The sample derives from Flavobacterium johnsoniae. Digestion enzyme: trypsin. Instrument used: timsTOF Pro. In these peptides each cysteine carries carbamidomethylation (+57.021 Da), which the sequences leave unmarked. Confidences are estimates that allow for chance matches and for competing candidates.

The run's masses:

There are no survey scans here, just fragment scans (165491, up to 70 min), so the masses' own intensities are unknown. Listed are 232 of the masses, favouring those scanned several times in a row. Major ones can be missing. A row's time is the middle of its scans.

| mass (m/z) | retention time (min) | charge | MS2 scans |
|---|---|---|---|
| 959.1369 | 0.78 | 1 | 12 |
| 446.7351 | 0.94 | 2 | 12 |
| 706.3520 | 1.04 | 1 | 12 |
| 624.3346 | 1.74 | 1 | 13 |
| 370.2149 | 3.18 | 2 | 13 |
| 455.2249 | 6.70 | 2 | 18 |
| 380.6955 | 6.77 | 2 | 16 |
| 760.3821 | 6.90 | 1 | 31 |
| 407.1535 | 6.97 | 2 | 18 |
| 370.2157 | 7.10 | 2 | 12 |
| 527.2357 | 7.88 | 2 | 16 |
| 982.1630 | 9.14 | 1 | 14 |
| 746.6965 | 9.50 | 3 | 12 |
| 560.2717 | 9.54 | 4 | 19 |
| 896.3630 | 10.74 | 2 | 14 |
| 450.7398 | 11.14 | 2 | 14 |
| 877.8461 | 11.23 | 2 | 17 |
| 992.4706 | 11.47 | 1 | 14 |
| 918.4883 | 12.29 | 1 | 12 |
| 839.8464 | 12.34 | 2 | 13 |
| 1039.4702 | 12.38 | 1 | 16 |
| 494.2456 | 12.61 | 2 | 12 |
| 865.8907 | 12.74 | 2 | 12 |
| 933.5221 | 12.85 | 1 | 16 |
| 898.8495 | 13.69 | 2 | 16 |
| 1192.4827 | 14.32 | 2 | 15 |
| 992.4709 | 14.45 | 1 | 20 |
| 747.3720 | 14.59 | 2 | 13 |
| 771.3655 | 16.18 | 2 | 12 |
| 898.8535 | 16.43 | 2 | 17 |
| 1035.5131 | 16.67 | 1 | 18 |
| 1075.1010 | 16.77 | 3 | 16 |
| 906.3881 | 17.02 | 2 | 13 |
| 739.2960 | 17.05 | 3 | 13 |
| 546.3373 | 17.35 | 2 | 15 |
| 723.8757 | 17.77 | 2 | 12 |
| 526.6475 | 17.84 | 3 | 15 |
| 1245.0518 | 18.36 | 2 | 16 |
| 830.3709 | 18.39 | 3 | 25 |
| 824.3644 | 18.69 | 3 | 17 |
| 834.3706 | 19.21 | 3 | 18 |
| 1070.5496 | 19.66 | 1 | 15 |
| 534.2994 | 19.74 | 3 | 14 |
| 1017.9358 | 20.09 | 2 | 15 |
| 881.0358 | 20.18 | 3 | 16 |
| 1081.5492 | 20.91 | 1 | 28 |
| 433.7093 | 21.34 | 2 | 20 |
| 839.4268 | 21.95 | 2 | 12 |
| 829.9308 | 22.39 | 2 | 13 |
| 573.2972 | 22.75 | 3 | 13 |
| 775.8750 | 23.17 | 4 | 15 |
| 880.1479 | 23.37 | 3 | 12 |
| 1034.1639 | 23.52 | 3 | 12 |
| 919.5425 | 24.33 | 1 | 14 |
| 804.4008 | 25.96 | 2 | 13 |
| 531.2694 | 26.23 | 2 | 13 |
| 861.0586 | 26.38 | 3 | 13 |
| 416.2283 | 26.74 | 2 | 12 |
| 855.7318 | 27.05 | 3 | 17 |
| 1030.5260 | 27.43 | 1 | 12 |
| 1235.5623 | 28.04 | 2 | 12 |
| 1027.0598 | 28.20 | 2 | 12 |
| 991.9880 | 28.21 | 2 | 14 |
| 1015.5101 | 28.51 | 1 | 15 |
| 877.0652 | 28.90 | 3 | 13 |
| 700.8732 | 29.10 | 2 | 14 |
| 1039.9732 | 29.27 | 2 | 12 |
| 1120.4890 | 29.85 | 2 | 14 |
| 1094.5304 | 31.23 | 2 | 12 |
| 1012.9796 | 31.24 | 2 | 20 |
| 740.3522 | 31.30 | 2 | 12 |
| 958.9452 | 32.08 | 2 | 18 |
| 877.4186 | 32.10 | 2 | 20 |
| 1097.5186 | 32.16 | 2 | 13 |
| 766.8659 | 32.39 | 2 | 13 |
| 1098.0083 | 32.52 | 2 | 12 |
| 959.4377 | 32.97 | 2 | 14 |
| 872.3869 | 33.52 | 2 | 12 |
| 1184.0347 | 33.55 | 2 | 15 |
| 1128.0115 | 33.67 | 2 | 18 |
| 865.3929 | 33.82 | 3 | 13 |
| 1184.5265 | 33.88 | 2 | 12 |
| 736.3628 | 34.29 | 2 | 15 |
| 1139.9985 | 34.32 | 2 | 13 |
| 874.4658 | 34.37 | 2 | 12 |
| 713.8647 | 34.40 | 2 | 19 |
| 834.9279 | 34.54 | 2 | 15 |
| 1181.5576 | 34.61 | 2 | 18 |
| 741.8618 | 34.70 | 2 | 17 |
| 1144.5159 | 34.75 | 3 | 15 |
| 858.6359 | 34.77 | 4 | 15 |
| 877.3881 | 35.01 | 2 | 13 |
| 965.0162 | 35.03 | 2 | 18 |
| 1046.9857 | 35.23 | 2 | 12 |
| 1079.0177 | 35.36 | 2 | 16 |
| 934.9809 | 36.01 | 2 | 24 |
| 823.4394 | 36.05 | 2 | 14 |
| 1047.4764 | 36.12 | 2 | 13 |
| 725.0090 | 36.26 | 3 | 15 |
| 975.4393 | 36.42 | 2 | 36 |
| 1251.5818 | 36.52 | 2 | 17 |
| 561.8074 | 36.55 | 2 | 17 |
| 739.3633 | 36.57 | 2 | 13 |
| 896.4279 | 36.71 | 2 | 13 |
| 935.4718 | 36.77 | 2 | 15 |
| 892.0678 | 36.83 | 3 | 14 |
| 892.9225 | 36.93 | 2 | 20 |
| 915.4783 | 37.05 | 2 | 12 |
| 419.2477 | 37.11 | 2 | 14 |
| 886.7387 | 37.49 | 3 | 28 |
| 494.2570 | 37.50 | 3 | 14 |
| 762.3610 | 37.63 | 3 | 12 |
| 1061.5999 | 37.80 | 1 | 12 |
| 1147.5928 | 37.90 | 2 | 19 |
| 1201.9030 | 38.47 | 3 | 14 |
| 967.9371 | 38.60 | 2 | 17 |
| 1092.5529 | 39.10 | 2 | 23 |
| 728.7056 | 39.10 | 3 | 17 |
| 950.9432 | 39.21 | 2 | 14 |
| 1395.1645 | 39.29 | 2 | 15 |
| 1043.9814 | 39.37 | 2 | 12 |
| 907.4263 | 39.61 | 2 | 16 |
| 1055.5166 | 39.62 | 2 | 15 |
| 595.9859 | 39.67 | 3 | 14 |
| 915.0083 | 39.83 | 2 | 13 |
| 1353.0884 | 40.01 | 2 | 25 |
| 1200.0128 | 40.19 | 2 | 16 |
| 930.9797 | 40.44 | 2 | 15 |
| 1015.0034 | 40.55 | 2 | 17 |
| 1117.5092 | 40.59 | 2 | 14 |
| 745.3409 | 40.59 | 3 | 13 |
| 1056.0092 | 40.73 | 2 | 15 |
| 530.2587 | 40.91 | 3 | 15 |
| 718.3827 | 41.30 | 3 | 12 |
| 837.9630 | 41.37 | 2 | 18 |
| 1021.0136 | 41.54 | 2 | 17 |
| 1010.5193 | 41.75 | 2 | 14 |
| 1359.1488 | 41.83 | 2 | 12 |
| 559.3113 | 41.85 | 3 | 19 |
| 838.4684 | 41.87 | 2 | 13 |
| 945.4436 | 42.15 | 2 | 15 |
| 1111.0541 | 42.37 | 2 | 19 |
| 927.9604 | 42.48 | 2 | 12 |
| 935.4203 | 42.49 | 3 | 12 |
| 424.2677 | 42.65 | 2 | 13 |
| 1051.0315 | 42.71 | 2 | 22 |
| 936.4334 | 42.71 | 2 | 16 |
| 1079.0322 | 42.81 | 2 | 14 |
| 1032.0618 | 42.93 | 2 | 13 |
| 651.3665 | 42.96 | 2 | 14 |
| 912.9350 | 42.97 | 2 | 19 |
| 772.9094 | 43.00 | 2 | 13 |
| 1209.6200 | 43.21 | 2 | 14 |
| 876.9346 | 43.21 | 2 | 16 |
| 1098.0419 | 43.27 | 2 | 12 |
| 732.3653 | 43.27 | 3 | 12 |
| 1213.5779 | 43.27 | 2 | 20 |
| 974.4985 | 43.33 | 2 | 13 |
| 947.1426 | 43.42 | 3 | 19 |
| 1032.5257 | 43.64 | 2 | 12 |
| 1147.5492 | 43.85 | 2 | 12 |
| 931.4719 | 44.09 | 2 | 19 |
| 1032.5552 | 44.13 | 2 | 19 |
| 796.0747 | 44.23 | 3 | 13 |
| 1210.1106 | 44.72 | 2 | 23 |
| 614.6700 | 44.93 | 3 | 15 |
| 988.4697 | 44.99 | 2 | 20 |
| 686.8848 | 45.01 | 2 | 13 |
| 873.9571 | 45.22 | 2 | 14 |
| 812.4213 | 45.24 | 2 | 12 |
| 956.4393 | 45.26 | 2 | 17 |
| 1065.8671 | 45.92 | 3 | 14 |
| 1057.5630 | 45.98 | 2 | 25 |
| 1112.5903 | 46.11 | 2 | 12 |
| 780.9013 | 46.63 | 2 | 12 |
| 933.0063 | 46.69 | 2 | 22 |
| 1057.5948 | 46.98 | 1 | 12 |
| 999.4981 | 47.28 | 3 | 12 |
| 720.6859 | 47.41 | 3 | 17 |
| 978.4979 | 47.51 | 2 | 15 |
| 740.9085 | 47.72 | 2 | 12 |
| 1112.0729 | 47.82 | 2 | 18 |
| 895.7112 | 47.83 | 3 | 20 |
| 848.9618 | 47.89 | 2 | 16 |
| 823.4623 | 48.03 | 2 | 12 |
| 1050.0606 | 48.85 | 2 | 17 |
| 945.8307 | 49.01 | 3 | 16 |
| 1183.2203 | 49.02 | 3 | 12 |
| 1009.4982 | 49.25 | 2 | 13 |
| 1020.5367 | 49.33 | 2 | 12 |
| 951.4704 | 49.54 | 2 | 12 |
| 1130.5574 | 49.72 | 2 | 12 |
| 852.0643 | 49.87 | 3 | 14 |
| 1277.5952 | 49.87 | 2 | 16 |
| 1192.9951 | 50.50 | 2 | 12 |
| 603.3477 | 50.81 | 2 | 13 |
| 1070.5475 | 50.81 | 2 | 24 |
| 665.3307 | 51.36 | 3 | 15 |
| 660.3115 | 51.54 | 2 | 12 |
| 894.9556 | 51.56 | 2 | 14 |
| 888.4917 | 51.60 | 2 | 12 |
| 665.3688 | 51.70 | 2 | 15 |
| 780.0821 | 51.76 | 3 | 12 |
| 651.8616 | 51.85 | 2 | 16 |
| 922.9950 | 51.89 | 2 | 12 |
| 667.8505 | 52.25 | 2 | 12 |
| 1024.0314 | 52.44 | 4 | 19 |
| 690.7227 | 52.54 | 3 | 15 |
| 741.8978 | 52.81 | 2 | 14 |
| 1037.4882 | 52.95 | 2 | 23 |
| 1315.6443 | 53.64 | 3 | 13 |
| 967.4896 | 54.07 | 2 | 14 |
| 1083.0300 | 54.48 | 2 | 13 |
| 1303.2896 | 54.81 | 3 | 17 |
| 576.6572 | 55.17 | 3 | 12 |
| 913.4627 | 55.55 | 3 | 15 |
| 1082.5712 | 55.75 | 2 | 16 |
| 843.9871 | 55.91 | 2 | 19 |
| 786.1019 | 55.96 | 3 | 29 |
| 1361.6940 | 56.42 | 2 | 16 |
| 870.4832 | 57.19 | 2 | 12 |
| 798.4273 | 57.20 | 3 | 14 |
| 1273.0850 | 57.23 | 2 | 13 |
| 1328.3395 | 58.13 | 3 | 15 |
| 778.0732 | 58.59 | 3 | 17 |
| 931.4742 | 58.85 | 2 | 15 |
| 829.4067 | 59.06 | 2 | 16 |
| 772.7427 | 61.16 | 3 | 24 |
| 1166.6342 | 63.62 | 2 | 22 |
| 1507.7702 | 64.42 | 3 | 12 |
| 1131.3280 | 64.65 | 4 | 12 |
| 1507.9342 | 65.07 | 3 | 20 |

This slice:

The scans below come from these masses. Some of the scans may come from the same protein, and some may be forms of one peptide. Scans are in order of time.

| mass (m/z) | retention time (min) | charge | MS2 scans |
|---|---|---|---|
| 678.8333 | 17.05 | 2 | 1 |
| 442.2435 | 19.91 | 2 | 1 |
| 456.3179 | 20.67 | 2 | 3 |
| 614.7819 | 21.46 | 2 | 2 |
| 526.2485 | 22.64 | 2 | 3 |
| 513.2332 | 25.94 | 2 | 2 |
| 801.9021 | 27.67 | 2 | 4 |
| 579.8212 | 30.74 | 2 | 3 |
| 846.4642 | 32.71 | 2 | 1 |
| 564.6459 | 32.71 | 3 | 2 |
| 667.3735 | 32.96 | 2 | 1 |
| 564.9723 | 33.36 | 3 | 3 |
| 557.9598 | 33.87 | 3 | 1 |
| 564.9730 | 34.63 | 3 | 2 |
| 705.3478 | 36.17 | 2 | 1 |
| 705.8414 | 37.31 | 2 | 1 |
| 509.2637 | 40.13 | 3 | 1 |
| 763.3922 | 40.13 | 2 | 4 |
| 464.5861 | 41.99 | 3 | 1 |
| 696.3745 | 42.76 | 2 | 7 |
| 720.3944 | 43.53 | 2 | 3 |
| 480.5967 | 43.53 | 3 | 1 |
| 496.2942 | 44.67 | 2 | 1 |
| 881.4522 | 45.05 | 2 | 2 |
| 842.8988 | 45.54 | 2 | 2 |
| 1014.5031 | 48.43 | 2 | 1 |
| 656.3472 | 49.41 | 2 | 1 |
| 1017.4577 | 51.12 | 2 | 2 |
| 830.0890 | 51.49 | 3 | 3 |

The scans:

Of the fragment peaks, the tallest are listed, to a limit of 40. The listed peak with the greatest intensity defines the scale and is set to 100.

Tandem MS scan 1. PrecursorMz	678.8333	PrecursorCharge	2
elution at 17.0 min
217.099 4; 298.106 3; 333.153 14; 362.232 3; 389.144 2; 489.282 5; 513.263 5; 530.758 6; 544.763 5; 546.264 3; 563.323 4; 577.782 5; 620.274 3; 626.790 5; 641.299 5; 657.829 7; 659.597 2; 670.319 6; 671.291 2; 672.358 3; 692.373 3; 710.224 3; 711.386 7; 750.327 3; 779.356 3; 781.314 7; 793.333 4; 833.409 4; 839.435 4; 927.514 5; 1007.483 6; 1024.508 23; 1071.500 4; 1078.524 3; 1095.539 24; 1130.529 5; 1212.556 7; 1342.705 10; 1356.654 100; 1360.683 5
Proposed peptides:
  NFAGQEFGSGSKK (prob. 90%)
Protein: DUF4403 family protein (SAMN05444388_101247, A0A1M5G568)
Peak assignments: 563.323 (y6); 839.435 (y8); 1024.508 (y10); 1095.539 (y11); 333.153 (b3); 692.373 (y7-H2O); 1007.483 (y10-NH3); 1078.524 (y11-NH3); 670.319 (precursor-NH3(2+)); 1356.654 (precursor)

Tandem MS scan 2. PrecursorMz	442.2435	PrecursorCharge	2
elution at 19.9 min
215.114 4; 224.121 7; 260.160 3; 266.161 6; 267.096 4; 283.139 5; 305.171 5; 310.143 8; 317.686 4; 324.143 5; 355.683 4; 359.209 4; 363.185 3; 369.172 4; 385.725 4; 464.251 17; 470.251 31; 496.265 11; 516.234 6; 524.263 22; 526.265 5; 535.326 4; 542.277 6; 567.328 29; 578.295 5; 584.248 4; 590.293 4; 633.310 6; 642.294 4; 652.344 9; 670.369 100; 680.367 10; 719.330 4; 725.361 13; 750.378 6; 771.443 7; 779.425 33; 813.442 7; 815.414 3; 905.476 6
Proposed peptides:
  NVSIWHK (prob. 60%)
  another sequence or form (prob. 40%)
Protein: DUF4403 family protein (SAMN05444388_101247, A0A1M5G568), if the peptide is right
Peak assignments: 470.251 (y3); 670.369 (y5); 266.161 (y2-H2O); 652.344 (y5-H2O); 283.139 (b3-H2O); 524.263 (internal-SIWH)

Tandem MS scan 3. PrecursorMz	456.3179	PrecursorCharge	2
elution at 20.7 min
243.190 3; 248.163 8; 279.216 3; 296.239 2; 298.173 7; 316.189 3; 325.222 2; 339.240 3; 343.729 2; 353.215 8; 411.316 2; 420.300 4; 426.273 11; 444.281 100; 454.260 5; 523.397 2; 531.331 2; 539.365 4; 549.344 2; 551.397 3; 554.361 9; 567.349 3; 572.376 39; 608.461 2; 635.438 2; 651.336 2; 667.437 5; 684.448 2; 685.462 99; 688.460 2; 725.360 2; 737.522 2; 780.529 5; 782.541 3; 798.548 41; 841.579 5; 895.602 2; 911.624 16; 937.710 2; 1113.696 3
Proposed peptides:
  IILKPVTK (prob. 99%)
Protein: DUF4403 family protein (SAMN05444388_101247, A0A1M5G568)
Peak assignments: 248.163 (y2); 444.281 (y4); 572.376 (y5); 685.462 (y6); 798.548 (y7); 426.273 (y4-H2O); 554.361 (y5-H2O); 780.529 (y7-H2O); 325.222 (internal-KPV); 339.240 (internal-LKP)

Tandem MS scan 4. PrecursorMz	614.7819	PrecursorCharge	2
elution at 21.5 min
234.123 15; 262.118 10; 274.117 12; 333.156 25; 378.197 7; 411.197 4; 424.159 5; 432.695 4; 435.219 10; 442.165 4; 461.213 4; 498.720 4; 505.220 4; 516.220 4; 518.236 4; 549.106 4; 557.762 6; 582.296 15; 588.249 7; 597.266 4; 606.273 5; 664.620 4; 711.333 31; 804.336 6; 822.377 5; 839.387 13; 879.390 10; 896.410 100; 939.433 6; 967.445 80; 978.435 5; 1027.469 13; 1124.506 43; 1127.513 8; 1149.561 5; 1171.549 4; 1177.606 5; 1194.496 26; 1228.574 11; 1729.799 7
Against scan 1, this peptide measures about 128.10 Da lighter. The peaks in common include scan 1's b3. Shifted by that mass: scan 1's y6 to 435.219 (y5 here), y8 to 711.333 (y7 here), y10 to 896.410 (y9 here), y11 to 967.445 (y10 here).
Proposed peptides:
  NFAGQEFGSGSK (prob. 99%)
Protein: DUF4403 family protein (SAMN05444388_101247, A0A1M5G568)
Peak assignments: 378.197 (y4); 435.219 (y5); 711.333 (y7); 839.387 (y8); 896.410 (y9); 967.445 (y10); 557.762 (y11(2+)); 262.118 (b2); 333.156 (b3); 518.236 (b5); 411.197 (y8-H2O(2+)); 879.390 (y9-NH3); 234.123 (a2); 606.273 (precursor-NH3(2+))

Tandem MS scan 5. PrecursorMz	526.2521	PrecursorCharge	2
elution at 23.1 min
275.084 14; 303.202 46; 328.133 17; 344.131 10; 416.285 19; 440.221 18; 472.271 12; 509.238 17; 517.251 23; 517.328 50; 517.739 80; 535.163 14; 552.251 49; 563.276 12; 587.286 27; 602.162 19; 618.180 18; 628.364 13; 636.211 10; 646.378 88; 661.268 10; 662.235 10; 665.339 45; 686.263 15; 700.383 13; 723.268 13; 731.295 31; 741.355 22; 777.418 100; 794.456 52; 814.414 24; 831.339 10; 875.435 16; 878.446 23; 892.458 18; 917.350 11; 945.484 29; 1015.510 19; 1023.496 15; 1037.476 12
Proposed peptides:
  CNMETIVGK (prob. 99%)
Protein: DUF4403 family protein (SAMN05444388_101247, A0A1M5G568)
Peak assignments: 303.202 (y3); 416.285 (y4); 517.328 (y5); 646.378 (y6); 777.418 (y7); 275.084 (b2); 535.163 (b4); 636.211 (b5); 628.364 (y6-H2O); 731.295 (b6-H2O); 831.339 (b7-NH3); 517.251 (precursor-H2O(2+)); 517.739 (precursor-NH3(2+))

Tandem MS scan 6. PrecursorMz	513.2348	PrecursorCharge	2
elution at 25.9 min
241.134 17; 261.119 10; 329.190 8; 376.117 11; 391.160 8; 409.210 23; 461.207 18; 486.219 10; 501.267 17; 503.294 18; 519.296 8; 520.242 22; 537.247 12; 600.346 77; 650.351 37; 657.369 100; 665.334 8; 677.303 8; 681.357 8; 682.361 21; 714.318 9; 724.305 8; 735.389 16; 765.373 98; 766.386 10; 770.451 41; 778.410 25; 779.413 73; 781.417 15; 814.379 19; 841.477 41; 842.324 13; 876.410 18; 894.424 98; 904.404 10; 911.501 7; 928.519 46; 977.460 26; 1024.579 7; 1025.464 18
Proposed peptides:
  MEDIQFDK (prob. 99%)
Protein: DUF4403 family protein (SAMN05444388_101247, A0A1M5G568)
Peak assignments: 409.210 (y3); 650.351 (y5); 765.373 (y6); 894.424 (y7); 376.117 (b3); 520.242 (y4-NH3); 876.410 (y7-H2O); 1025.464 (precursor); 391.160 (internal-QFD); 486.219 (internal-EDIQ)

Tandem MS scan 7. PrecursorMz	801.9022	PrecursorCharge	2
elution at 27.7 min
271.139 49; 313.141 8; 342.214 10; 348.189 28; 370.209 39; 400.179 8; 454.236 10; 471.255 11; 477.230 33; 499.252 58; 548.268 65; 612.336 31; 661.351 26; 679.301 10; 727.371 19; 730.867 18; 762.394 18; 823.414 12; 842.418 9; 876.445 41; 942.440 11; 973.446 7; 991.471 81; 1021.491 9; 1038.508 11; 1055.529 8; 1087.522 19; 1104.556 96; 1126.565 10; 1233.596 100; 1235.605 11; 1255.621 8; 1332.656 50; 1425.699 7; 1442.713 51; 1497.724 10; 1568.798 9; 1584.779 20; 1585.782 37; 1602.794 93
Proposed peptides:
  AAQVELDNTLAESNK (prob. 99%)
Protein: Serine--tRNA ligase (SAMN05444388_10839, A0A1M5R7Y6)
Peak assignments: 348.189 (y3); 477.230 (y4); 548.268 (y5); 661.351 (y6); 762.394 (y7); 876.445 (y8); 991.471 (y9); 1104.556 (y10); 1233.596 (y11); 1332.656 (y12); 730.867 (y13(2+)); 271.139 (b3); 370.209 (b4); 499.252 (b5); 612.336 (b6); 727.371 (b7); 1055.529 (b10); 1126.565 (b11); 1255.621 (b12); 1087.522 (y10-NH3); 1442.713 (y13-H2O); 1038.508 (b10-NH3); 342.214 (a4); 471.255 (a5); 1602.794 (precursor)

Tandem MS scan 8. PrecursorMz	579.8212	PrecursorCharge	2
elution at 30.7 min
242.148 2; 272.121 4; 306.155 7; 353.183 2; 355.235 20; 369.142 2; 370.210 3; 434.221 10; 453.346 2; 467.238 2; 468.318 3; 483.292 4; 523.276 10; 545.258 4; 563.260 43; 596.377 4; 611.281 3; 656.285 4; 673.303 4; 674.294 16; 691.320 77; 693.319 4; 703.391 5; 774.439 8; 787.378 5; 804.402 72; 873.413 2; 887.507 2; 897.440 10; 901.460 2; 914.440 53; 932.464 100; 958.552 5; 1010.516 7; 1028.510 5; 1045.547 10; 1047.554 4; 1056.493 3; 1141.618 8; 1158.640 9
Proposed peptides:
  AEALAVELTNK (prob. 90%)
Protein: Serine--tRNA ligase (SAMN05444388_10839, A0A1M5R7Y6)
Peak assignments: 703.391 (y6); 774.439 (y7); 887.507 (y8); 958.552 (y9); 272.121 (b3)

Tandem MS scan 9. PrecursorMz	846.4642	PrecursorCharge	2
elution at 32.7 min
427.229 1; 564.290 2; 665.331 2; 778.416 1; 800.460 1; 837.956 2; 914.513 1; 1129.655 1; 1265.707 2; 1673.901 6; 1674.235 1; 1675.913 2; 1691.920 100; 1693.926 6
Proposed peptides:
  NQLAHTLNGSSLALPR (prob. 90%)
Protein: Serine--tRNA ligase (SAMN05444388_10839, A0A1M5R7Y6)
Peak assignments: 800.460 (y8); 914.513 (y9); 1265.707 (y12); 427.229 (b4); 564.290 (b5); 665.331 (b6); 778.416 (b7); 837.956 (precursor-NH3(2+)); 1691.920 (precursor)

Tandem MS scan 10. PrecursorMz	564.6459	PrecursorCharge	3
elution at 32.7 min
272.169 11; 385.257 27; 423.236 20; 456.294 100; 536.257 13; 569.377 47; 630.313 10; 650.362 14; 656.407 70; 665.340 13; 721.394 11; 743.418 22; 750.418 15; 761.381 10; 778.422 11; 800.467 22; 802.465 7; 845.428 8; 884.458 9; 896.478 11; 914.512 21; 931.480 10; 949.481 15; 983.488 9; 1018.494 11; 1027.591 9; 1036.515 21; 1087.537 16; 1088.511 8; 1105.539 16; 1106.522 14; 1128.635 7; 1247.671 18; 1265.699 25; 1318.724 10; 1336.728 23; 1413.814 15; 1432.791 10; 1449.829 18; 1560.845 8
Same neutral mass as scan 9, at another charge and at about the same time. Shared peaks include scan 9's b6, b7, y8, y9 and y12.
Proposed peptides:
  NQLAHTLNGSSLALPR (prob. 99%)
Protein: Serine--tRNA ligase (SAMN05444388_10839, A0A1M5R7Y6)
Peak assignments: 272.169 (y2); 385.257 (y3); 456.294 (y4); 569.377 (y5); 656.407 (y6); 800.467 (y8); 914.512 (y9); 1027.591 (y10); 1128.635 (y11); 1265.699 (y12); 1336.728 (y13); 1449.829 (y14); 665.340 (b6); 778.422 (b7); 949.481 (b9); 1036.515 (b10); 896.478 (y9-H2O); 1247.671 (y12-H2O); 1318.724 (y13-H2O); 1432.791 (y14-NH3); 1560.845 (y15-NH3); 761.381 (b7-NH3); 931.480 (b9-H2O); 1018.494 (b10-H2O); 1105.539 (b11-H2O); 1106.522 (b11-NH3); 423.236 (internal-LAHT)

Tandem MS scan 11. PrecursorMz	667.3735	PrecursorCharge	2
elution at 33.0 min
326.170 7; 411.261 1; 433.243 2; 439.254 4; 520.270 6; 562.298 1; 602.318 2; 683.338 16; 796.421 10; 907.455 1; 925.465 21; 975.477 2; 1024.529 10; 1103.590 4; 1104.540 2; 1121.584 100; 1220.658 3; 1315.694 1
Proposed peptides:
  IVPVEIYSTNAK (prob. 99%)
Protein: DUF4403 family protein (SAMN05444388_101247, A0A1M5G568)
Peak assignments: 433.243 (y4); 520.270 (y5); 683.338 (y6); 796.421 (y7); 925.465 (y8); 1024.529 (y9); 1121.584 (y10); 1220.658 (y11); 907.455 (y8-H2O); 1103.590 (y10-H2O); 602.318 (y11-NH3(2+)); 326.170 (internal-PVE); 439.254 (internal-PVEI)

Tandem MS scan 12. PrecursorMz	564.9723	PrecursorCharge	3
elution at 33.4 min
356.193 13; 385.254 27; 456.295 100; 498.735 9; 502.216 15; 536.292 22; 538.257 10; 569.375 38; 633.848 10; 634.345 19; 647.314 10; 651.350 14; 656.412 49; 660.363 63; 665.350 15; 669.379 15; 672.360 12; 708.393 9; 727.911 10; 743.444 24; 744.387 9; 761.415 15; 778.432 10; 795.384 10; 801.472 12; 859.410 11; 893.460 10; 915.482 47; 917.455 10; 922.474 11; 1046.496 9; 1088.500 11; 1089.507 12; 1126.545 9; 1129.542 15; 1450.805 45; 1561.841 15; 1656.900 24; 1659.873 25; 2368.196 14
Compared with scan 10, this peptide measures about 0.98 Da heavier. The peaks in common include scan 10's b7, y3, y4, y5 and y6. Moved by the same mass: scan 10's y9 to 915.482, y14 to 1450.805.
Proposed peptides:
  NQLAHTLN[+0.9840]GSSLALPR (prob. 99%)
Protein: Serine--tRNA ligase (SAMN05444388_10839, A0A1M5R7Y6)
Peak assignments: 385.254 (y3); 456.295 (y4); 569.375 (y5); 656.412 (y6); 743.444 (y7); 915.482 (y9); 633.848 (y12(2+)); 1450.805 (y14); 356.193 (b3); 778.432 (b7); 893.460 (b8); 660.363 (y13-H2O(2+)); 1561.841 (y15-NH3); 647.314 (b6-H2O)

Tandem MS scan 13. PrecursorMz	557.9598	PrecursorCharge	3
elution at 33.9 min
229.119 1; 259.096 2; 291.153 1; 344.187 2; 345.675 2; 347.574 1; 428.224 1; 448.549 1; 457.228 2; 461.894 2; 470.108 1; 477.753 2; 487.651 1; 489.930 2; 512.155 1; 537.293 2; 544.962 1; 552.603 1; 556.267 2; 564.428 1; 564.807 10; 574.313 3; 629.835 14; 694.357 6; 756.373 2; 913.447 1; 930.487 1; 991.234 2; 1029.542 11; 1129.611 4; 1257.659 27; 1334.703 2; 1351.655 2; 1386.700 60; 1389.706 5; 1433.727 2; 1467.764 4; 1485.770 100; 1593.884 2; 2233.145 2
Proposed peptides:
  SVVEEVVQLDENRR (prob. 99%)
Protein: Serine--tRNA ligase (SAMN05444388_10839, A0A1M5R7Y6)
Peak assignments: 574.313 (y4); 930.487 (y7); 1029.542 (y8); 564.807 (y9(2+)); 1257.659 (y10); 1386.700 (y11); 1485.770 (y12); 913.447 (y7-NH3); 457.228 (y7-NH3(2+)); 1467.764 (y12-H2O); 229.119 (internal-VE)

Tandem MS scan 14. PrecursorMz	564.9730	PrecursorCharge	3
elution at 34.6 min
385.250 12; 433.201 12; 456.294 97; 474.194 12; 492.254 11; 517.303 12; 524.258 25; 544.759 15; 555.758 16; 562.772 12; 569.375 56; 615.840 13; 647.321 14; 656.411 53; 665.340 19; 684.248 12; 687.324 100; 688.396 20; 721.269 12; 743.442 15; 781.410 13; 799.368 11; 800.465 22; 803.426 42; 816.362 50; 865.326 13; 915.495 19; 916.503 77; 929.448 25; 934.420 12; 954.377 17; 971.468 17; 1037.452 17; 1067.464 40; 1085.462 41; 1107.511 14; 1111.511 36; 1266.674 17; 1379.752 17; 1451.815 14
The same precursor as scan 12. Shared peaks include scan 12's y4, y5, y6, y7 and y9.
Proposed peptides:
  NQLAHTLN[+0.9840]GSSLALPR (prob. 99%)
Protein: Serine--tRNA ligase (SAMN05444388_10839, A0A1M5R7Y6)
Peak assignments: 456.294 (y4); 569.375 (y5); 656.411 (y6); 743.442 (y7); 800.465 (y8); 915.495 (y9); 1266.674 (y12); 665.340 (b6); 562.772 (b11(2+)); 647.321 (b6-H2O); 1107.511 (b11-NH3)

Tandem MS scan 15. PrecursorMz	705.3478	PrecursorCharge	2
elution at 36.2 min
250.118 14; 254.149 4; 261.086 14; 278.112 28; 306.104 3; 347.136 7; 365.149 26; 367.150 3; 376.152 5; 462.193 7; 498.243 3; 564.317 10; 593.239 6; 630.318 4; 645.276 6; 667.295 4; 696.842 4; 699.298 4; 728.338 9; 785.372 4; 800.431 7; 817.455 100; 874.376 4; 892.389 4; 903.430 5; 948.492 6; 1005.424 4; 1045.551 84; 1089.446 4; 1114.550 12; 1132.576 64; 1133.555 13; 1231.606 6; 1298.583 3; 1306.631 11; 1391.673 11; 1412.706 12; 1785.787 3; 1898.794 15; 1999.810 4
Proposed peptides:
  NYSPMPGVFVNGK (prob. 90%)
Protein: DUF4403 family protein (SAMN05444388_101247, A0A1M5G568)
Peak assignments: 564.317 (y5); 817.455 (y8); 948.492 (y9); 1045.551 (y10); 1132.576 (y11); 278.112 (b2); 365.149 (b3); 462.193 (b4); 593.239 (b5); 800.431 (y8-NH3); 1114.550 (y11-H2O); 261.086 (b2-NH3); 347.136 (b3-H2O); 250.118 (a2); 696.842 (precursor-NH3(2+)); 254.149 (internal-PGV)

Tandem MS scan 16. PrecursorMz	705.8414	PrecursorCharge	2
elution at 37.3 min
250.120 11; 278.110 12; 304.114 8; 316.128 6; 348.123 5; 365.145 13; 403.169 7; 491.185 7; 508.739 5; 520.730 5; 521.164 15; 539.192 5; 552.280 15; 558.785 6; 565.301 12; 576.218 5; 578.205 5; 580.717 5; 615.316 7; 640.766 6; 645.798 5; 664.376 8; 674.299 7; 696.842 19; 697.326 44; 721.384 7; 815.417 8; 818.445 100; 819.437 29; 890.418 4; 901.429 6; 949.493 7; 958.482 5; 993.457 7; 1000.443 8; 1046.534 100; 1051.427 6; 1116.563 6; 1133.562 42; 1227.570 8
Compared with scan 15, this peptide measures about 0.99 Da heavier. The peaks in common include that scan's b2 and b3. Shifted by that mass: scan 15's y5 to 565.301, y8 to 818.445, y9 to 949.493, y10 to 1046.534, y11 to 1133.562.
Proposed peptides:
  NYSPMPGVFVN[+0.9840]GK (prob. 90%)
Protein: DUF4403 family protein (SAMN05444388_101247, A0A1M5G568)
Peak assignments: 565.301 (y5); 664.376 (y6); 721.384 (y7); 818.445 (y8); 949.493 (y9); 1046.534 (y10); 1133.562 (y11); 278.110 (b2); 365.145 (b3); 993.457 (b9); 348.123 (b3-NH3); 576.218 (b5-NH3); 250.120 (a2); 696.842 (precursor-H2O(2+)); 697.326 (precursor-NH3(2+)); 615.316 (internal-PGVFVN[+0.9840])

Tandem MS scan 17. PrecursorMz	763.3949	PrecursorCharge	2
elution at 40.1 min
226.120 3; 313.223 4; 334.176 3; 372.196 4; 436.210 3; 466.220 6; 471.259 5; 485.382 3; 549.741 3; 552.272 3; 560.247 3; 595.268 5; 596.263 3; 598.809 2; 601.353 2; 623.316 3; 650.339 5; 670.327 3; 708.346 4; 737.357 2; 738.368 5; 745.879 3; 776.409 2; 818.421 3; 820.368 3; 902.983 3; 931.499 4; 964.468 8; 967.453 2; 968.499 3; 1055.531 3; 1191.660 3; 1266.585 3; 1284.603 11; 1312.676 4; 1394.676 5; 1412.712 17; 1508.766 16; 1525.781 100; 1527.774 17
Proposed peptides:
  LKNDSFLLEMGMK (prob. 99%)
Protein: DUF4403 family protein (SAMN05444388_101247, A0A1M5G568)
Peak assignments: 466.220 (y4); 708.346 (y6); 968.499 (y8); 1055.531 (y9); 1284.603 (y11); 1412.712 (y12); 471.259 (b4); 1266.585 (y11-H2O); 1525.781 (precursor)

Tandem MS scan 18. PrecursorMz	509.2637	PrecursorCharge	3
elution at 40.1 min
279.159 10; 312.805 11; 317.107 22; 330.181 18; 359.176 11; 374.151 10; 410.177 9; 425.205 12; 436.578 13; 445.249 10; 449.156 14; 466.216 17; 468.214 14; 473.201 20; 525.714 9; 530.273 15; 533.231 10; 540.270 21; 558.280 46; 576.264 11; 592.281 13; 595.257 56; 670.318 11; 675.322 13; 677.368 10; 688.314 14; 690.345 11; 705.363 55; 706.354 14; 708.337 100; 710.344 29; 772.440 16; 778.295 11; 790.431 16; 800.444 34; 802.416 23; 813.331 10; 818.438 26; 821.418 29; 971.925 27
Proposed peptides:
  LKNDSFLLEMGMK (prob. 99%)
Protein: DUF4403 family protein (SAMN05444388_101247, A0A1M5G568)
Peak assignments: 466.216 (y4); 595.257 (y5); 708.337 (y6); 821.418 (y7); 558.280 (b5); 705.363 (b6); 818.438 (b7); 690.345 (b12(2+)); 540.270 (b5-H2O); 800.444 (b7-H2O); 317.107 (internal-NDS)

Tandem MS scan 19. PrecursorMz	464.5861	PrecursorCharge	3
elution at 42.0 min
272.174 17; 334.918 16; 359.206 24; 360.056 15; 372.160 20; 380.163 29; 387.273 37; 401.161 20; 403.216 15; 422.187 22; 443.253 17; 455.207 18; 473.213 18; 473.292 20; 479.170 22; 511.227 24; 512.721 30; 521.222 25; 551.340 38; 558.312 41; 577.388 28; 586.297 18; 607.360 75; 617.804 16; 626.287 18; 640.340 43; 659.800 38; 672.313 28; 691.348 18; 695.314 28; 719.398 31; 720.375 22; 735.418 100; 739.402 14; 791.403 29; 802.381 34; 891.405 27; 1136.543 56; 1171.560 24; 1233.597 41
Proposed peptides:
  TANWLAQGYVLR (prob. 90%)
Protein: DUF4403 family protein (SAMN05444388_101247, A0A1M5G568)
Peak assignments: 387.273 (y3); 607.360 (y5); 735.418 (y6); 473.213 (b4); 586.297 (b5); 455.207 (b4-H2O)

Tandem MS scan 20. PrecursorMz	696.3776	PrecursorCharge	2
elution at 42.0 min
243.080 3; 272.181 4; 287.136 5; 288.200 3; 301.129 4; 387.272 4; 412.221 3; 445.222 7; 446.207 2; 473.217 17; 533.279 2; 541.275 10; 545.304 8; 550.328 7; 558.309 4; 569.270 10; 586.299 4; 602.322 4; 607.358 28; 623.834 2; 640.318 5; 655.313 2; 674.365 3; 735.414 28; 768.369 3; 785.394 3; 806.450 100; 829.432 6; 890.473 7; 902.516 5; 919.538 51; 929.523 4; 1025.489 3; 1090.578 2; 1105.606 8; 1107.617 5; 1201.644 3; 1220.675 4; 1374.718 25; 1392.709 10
The same neutral mass as scan 19, in a different charge state and at about the same time. Shared peaks include that scan's b4, b5, y3, y5 and y6.
Proposed peptides:
  TANWLAQGYVLR (prob. 99%)
Protein: DUF4403 family protein (SAMN05444388_101247, A0A1M5G568)
Peak assignments: 288.200 (y2); 387.272 (y3); 550.328 (y4); 607.358 (y5); 735.414 (y6); 806.450 (y7); 919.538 (y8); 1105.606 (y9); 287.136 (b3); 473.217 (b4); 586.299 (b5); 785.394 (b7); 902.516 (y8-NH3); 569.270 (b5-NH3); 640.318 (b6-NH3); 768.369 (b7-NH3); 445.222 (a4); 301.129 (internal-NW)

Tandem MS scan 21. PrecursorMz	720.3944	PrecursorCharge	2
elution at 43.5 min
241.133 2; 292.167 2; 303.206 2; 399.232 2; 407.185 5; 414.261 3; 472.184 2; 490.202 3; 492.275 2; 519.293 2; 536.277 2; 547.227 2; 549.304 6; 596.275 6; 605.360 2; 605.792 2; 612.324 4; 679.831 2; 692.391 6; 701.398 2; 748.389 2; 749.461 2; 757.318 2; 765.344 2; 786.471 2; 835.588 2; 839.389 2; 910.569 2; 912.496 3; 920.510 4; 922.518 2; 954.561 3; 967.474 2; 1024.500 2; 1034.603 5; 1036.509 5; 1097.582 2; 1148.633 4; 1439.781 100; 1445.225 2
Proposed peptides:
  KYDIIDFELGVK (prob. 90%)
Protein: Serine--tRNA ligase (SAMN05444388_10839, A0A1M5R7Y6)
Peak assignments: 303.206 (y3); 692.391 (y6); 920.510 (y8); 1148.633 (y10); 292.167 (b2); 407.185 (b3); 748.389 (b6); 1024.500 (b8); 1439.781 (precursor)

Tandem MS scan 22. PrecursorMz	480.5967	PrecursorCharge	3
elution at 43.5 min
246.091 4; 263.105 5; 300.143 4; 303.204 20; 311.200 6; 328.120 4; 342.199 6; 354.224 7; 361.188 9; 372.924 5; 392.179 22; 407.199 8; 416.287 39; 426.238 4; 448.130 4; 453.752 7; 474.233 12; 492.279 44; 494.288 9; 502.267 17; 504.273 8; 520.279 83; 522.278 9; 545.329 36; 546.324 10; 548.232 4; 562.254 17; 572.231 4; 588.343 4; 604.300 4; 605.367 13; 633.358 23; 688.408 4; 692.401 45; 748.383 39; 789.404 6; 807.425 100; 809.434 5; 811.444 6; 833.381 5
The same neutral mass as scan 21, at another charge and at about the same time. Shared peaks include scan 21's b6, y3 and y6.
Proposed peptides:
  KYDIIDFELGVK (prob. 99%)
Protein: Serine--tRNA ligase (SAMN05444388_10839, A0A1M5R7Y6)
Peak assignments: 303.204 (y3); 416.287 (y4); 545.329 (y5); 692.401 (y6); 807.425 (y7); 407.199 (b3); 520.279 (b4); 633.358 (b5); 748.383 (b6); 789.404 (y7-H2O); 502.267 (b4-H2O); 492.279 (a4); 605.367 (a5); 263.105 (internal-DF); 392.179 (internal-YDI)

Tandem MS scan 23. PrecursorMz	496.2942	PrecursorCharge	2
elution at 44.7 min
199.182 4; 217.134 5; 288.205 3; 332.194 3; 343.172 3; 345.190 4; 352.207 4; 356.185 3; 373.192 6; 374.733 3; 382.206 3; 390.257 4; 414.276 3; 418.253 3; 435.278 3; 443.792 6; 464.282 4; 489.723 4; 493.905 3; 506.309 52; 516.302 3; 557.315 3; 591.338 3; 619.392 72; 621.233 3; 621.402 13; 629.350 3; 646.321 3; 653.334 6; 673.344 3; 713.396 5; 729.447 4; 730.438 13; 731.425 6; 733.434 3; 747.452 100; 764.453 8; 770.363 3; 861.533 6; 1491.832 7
Proposed peptides:
  MLQIAFIR (prob. 99%)
Protein: Serine--tRNA ligase (SAMN05444388_10839, A0A1M5R7Y6)
Peak assignments: 288.205 (y2); 435.278 (y3); 506.309 (y4); 619.392 (y5); 747.452 (y6); 373.192 (b3); 557.315 (b5); 418.253 (y3-NH3); 730.438 (y6-NH3); 217.134 (a2); 345.190 (a3)

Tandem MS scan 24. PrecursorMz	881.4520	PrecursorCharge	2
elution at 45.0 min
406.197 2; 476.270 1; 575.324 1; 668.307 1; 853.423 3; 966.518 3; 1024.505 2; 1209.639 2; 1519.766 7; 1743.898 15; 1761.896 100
Proposed peptides:
  EIYFDKLDYVLDTK (prob. 90%)
Protein: DUF4403 family protein (SAMN05444388_101247, A0A1M5G568)
Peak assignments: 476.270 (y4); 853.423 (y7); 966.518 (y8); 1209.639 (y10); 1519.766 (y12); 406.197 (b3); 1024.505 (b8); 1761.896 (precursor)

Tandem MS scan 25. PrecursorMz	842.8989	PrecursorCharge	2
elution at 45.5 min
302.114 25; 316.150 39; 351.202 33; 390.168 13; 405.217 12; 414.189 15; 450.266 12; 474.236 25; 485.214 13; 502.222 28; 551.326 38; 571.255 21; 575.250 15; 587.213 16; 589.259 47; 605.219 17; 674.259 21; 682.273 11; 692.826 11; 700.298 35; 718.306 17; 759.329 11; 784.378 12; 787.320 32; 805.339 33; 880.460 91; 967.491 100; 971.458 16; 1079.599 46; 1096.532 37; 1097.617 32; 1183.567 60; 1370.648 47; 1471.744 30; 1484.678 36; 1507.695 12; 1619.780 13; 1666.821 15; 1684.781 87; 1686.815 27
Proposed peptides:
  SLDWSESPTMTVFGK (prob. 99%)
Protein: a variant or close relative of DUF4403 family protein (SAMN05444388_101247, A0A1M5G568)
Peak assignments: 351.202 (y3); 450.266 (y4); 551.326 (y5); 880.460 (y8); 967.491 (y9); 1096.532 (y10); 1183.567 (y11); 1484.678 (y13); 316.150 (b3); 502.222 (b4); 589.259 (b5); 718.306 (b6); 805.339 (b7); 571.255 (b5-H2O); 700.298 (b6-H2O); 787.320 (b7-H2O); 474.236 (a4); 1684.781 (precursor); 302.114 (internal-DW)

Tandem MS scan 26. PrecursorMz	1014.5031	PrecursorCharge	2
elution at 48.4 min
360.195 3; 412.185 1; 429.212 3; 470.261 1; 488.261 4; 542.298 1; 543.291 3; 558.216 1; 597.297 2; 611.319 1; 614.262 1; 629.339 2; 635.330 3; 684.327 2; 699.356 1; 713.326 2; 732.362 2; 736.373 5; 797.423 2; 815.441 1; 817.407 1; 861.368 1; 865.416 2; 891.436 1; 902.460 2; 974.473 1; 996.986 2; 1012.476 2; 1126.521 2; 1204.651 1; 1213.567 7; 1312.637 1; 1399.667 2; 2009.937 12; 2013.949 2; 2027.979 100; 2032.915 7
Proposed peptides:
  WLEISSVSNFETFQANR (prob. 99%)
Protein: Serine--tRNA ligase (SAMN05444388_10839, A0A1M5R7Y6)
Peak assignments: 360.195 (y3); 488.261 (y4); 635.330 (y5); 736.373 (y6); 865.416 (y7); 1012.476 (y8); 1126.521 (y9); 1213.567 (y10); 1312.637 (y11); 1399.667 (y12); 429.212 (b3); 542.298 (b4); 629.339 (b5); 815.441 (b7); 902.460 (b8); 611.319 (b5-H2O); 797.423 (b7-H2O); 2027.979 (precursor)

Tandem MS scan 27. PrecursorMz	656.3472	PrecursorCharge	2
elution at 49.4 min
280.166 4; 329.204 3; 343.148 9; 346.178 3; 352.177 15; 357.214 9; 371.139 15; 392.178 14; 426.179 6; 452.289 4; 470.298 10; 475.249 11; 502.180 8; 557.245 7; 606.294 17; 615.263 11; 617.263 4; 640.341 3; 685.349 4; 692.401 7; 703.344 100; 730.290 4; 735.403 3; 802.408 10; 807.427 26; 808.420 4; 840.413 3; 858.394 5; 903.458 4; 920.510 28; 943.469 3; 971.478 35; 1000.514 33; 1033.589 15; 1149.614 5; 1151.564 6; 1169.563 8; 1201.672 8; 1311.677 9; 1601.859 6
Proposed peptides:
  YDIIDFELGVK (prob. 90%)
Protein: Serine--tRNA ligase (SAMN05444388_10839, A0A1M5R7Y6)
Peak assignments: 692.401 (y6); 807.427 (y7); 920.510 (y8); 1033.589 (y9); 392.178 (b3); 1311.677 (precursor)

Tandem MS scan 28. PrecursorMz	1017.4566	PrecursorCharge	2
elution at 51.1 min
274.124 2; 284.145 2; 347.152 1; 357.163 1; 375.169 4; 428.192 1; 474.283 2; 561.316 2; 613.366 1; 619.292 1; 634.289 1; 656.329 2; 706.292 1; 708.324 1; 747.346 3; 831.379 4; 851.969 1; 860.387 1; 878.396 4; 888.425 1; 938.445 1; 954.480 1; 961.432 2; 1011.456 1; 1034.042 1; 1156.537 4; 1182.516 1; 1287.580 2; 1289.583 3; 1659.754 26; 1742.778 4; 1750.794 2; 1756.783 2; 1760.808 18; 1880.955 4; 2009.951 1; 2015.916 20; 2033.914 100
Proposed peptides:
  ICTPFQMSDTYESWLR (prob. 99%)
Protein: DUF4403 family protein (SAMN05444388_101247, A0A1M5G568)
Peak assignments: 474.283 (y3); 561.316 (y4); 954.480 (y7); 1156.537 (y9); 1287.580 (y10); 708.324 (y11(2+)); 1659.754 (y13); 1760.808 (y14); 274.124 (b2); 375.169 (b3); 619.292 (b5); 747.346 (b6); 878.396 (b7); 1742.778 (y14-H2O); 357.163 (b3-H2O); 860.387 (b7-H2O); 2033.914 (precursor); 706.292 (internal-PFQMSD)

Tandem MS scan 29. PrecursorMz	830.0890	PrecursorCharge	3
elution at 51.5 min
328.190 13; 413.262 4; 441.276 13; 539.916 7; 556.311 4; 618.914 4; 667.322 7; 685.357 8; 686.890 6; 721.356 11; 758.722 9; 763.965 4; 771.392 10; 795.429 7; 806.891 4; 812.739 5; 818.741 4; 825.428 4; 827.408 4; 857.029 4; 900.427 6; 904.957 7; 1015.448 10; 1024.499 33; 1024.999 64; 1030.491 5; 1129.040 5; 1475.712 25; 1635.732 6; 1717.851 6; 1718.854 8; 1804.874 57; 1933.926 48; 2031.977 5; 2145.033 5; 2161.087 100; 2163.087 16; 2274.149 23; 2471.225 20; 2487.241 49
Proposed peptides:
  DVILNESELPILHTAYTPCFR (prob. 90%)
Protein: Serine--tRNA ligase (SAMN05444388_10839, A0A1M5R7Y6)
Peak assignments: 1015.448 (y8); 1717.851 (y14); 1804.874 (y15); 1933.926 (y16); 1024.499 (y17(2+)); 2161.087 (y18); 2274.149 (y19); 758.722 (y19(3+)); 328.190 (b3); 441.276 (b4); 771.392 (b7); 900.427 (b8); 667.322 (b6-NH3); 1024.999 (y17(2+)+i); 1718.854 (y14+i)

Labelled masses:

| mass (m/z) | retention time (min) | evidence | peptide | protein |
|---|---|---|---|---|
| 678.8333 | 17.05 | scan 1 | NFAGQEFGSGSKK | DUF4403 family protein (A0A1M5G568) |
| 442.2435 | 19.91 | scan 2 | NVSIWHK (uncertain) | DUF4403 family protein (A0A1M5G568), if the peptide is right |
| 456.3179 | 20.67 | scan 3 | IILKPVTK | DUF4403 family protein (A0A1M5G568) |
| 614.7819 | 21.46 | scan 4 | NFAGQEFGSGSK | DUF4403 family protein (A0A1M5G568) |
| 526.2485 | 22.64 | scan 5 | CNMETIVGK | DUF4403 family protein (A0A1M5G568) |
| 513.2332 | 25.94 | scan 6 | MEDIQFDK | DUF4403 family protein (A0A1M5G568) |
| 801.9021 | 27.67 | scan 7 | AAQVELDNTLAESNK | Serine--tRNA ligase (A0A1M5R7Y6) |
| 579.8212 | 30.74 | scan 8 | AEALAVELTNK | Serine--tRNA ligase (A0A1M5R7Y6) |
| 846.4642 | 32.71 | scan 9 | NQLAHTLNGSSLALPR | Serine--tRNA ligase (A0A1M5R7Y6) |
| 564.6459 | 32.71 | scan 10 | NQLAHTLNGSSLALPR | Serine--tRNA ligase (A0A1M5R7Y6) |
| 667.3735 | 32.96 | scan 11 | IVPVEIYSTNAK | DUF4403 family protein (A0A1M5G568) |
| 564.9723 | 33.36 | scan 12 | NQLAHTLN[+0.9840]GSSLALPR | Serine--tRNA ligase (A0A1M5R7Y6) |
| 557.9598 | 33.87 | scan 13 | SVVEEVVQLDENRR | Serine--tRNA ligase (A0A1M5R7Y6) |
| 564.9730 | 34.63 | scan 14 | NQLAHTLN[+0.9840]GSSLALPR | Serine--tRNA ligase (A0A1M5R7Y6) |
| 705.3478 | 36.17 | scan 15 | NYSPMPGVFVNGK | DUF4403 family protein (A0A1M5G568) |
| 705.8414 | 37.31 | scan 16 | NYSPMPGVFVN[+0.9840]GK | DUF4403 family protein (A0A1M5G568) |
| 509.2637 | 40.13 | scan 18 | LKNDSFLLEMGMK | DUF4403 family protein (A0A1M5G568) |
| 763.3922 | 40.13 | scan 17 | LKNDSFLLEMGMK | DUF4403 family protein (A0A1M5G568) |
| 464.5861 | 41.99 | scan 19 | TANWLAQGYVLR | DUF4403 family protein (A0A1M5G568) |
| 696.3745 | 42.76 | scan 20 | TANWLAQGYVLR | DUF4403 family protein (A0A1M5G568) |
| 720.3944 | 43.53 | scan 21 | KYDIIDFELGVK | Serine--tRNA ligase (A0A1M5R7Y6) |
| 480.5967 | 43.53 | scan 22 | KYDIIDFELGVK | Serine--tRNA ligase (A0A1M5R7Y6) |
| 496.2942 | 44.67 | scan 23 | MLQIAFIR | Serine--tRNA ligase (A0A1M5R7Y6) |
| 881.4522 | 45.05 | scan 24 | EIYFDKLDYVLDTK | DUF4403 family protein (A0A1M5G568) |
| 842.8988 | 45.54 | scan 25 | SLDWSESPTMTVFGK | a variant or close relative of DUF4403 family protein (A0A1M5G568) |
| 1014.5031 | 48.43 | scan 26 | WLEISSVSNFETFQANR | Serine--tRNA ligase (A0A1M5R7Y6) |
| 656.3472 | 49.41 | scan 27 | YDIIDFELGVK | Serine--tRNA ligase (A0A1M5R7Y6) |
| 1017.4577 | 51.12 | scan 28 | ICTPFQMSDTYESWLR | DUF4403 family protein (A0A1M5G568) |
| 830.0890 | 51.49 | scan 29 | DVILNESELPILHTAYTPCFR | Serine--tRNA ligase (A0A1M5R7Y6) |

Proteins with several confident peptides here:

- Scans 1, 3, 4, 5, 6, 11, 15, 16, 17, 18, 19, 20, 24, 25 and 28: 12 peptides of DUF4403 family protein (SAMN05444388_101247, A0A1M5G568) or of its close relatives. Scan 2 may belong here too.
- Scans 7, 8, 9, 10, 12, 13, 14, 21, 22, 23, 26, 27 and 29: 9 peptides of Serine--tRNA ligase (SAMN05444388_10839, A0A1M5R7Y6). These scans cover residues 1-8, 27-55, 93-103, 149-160, 244-264, 349-365 and 377-392 of its 423 residues.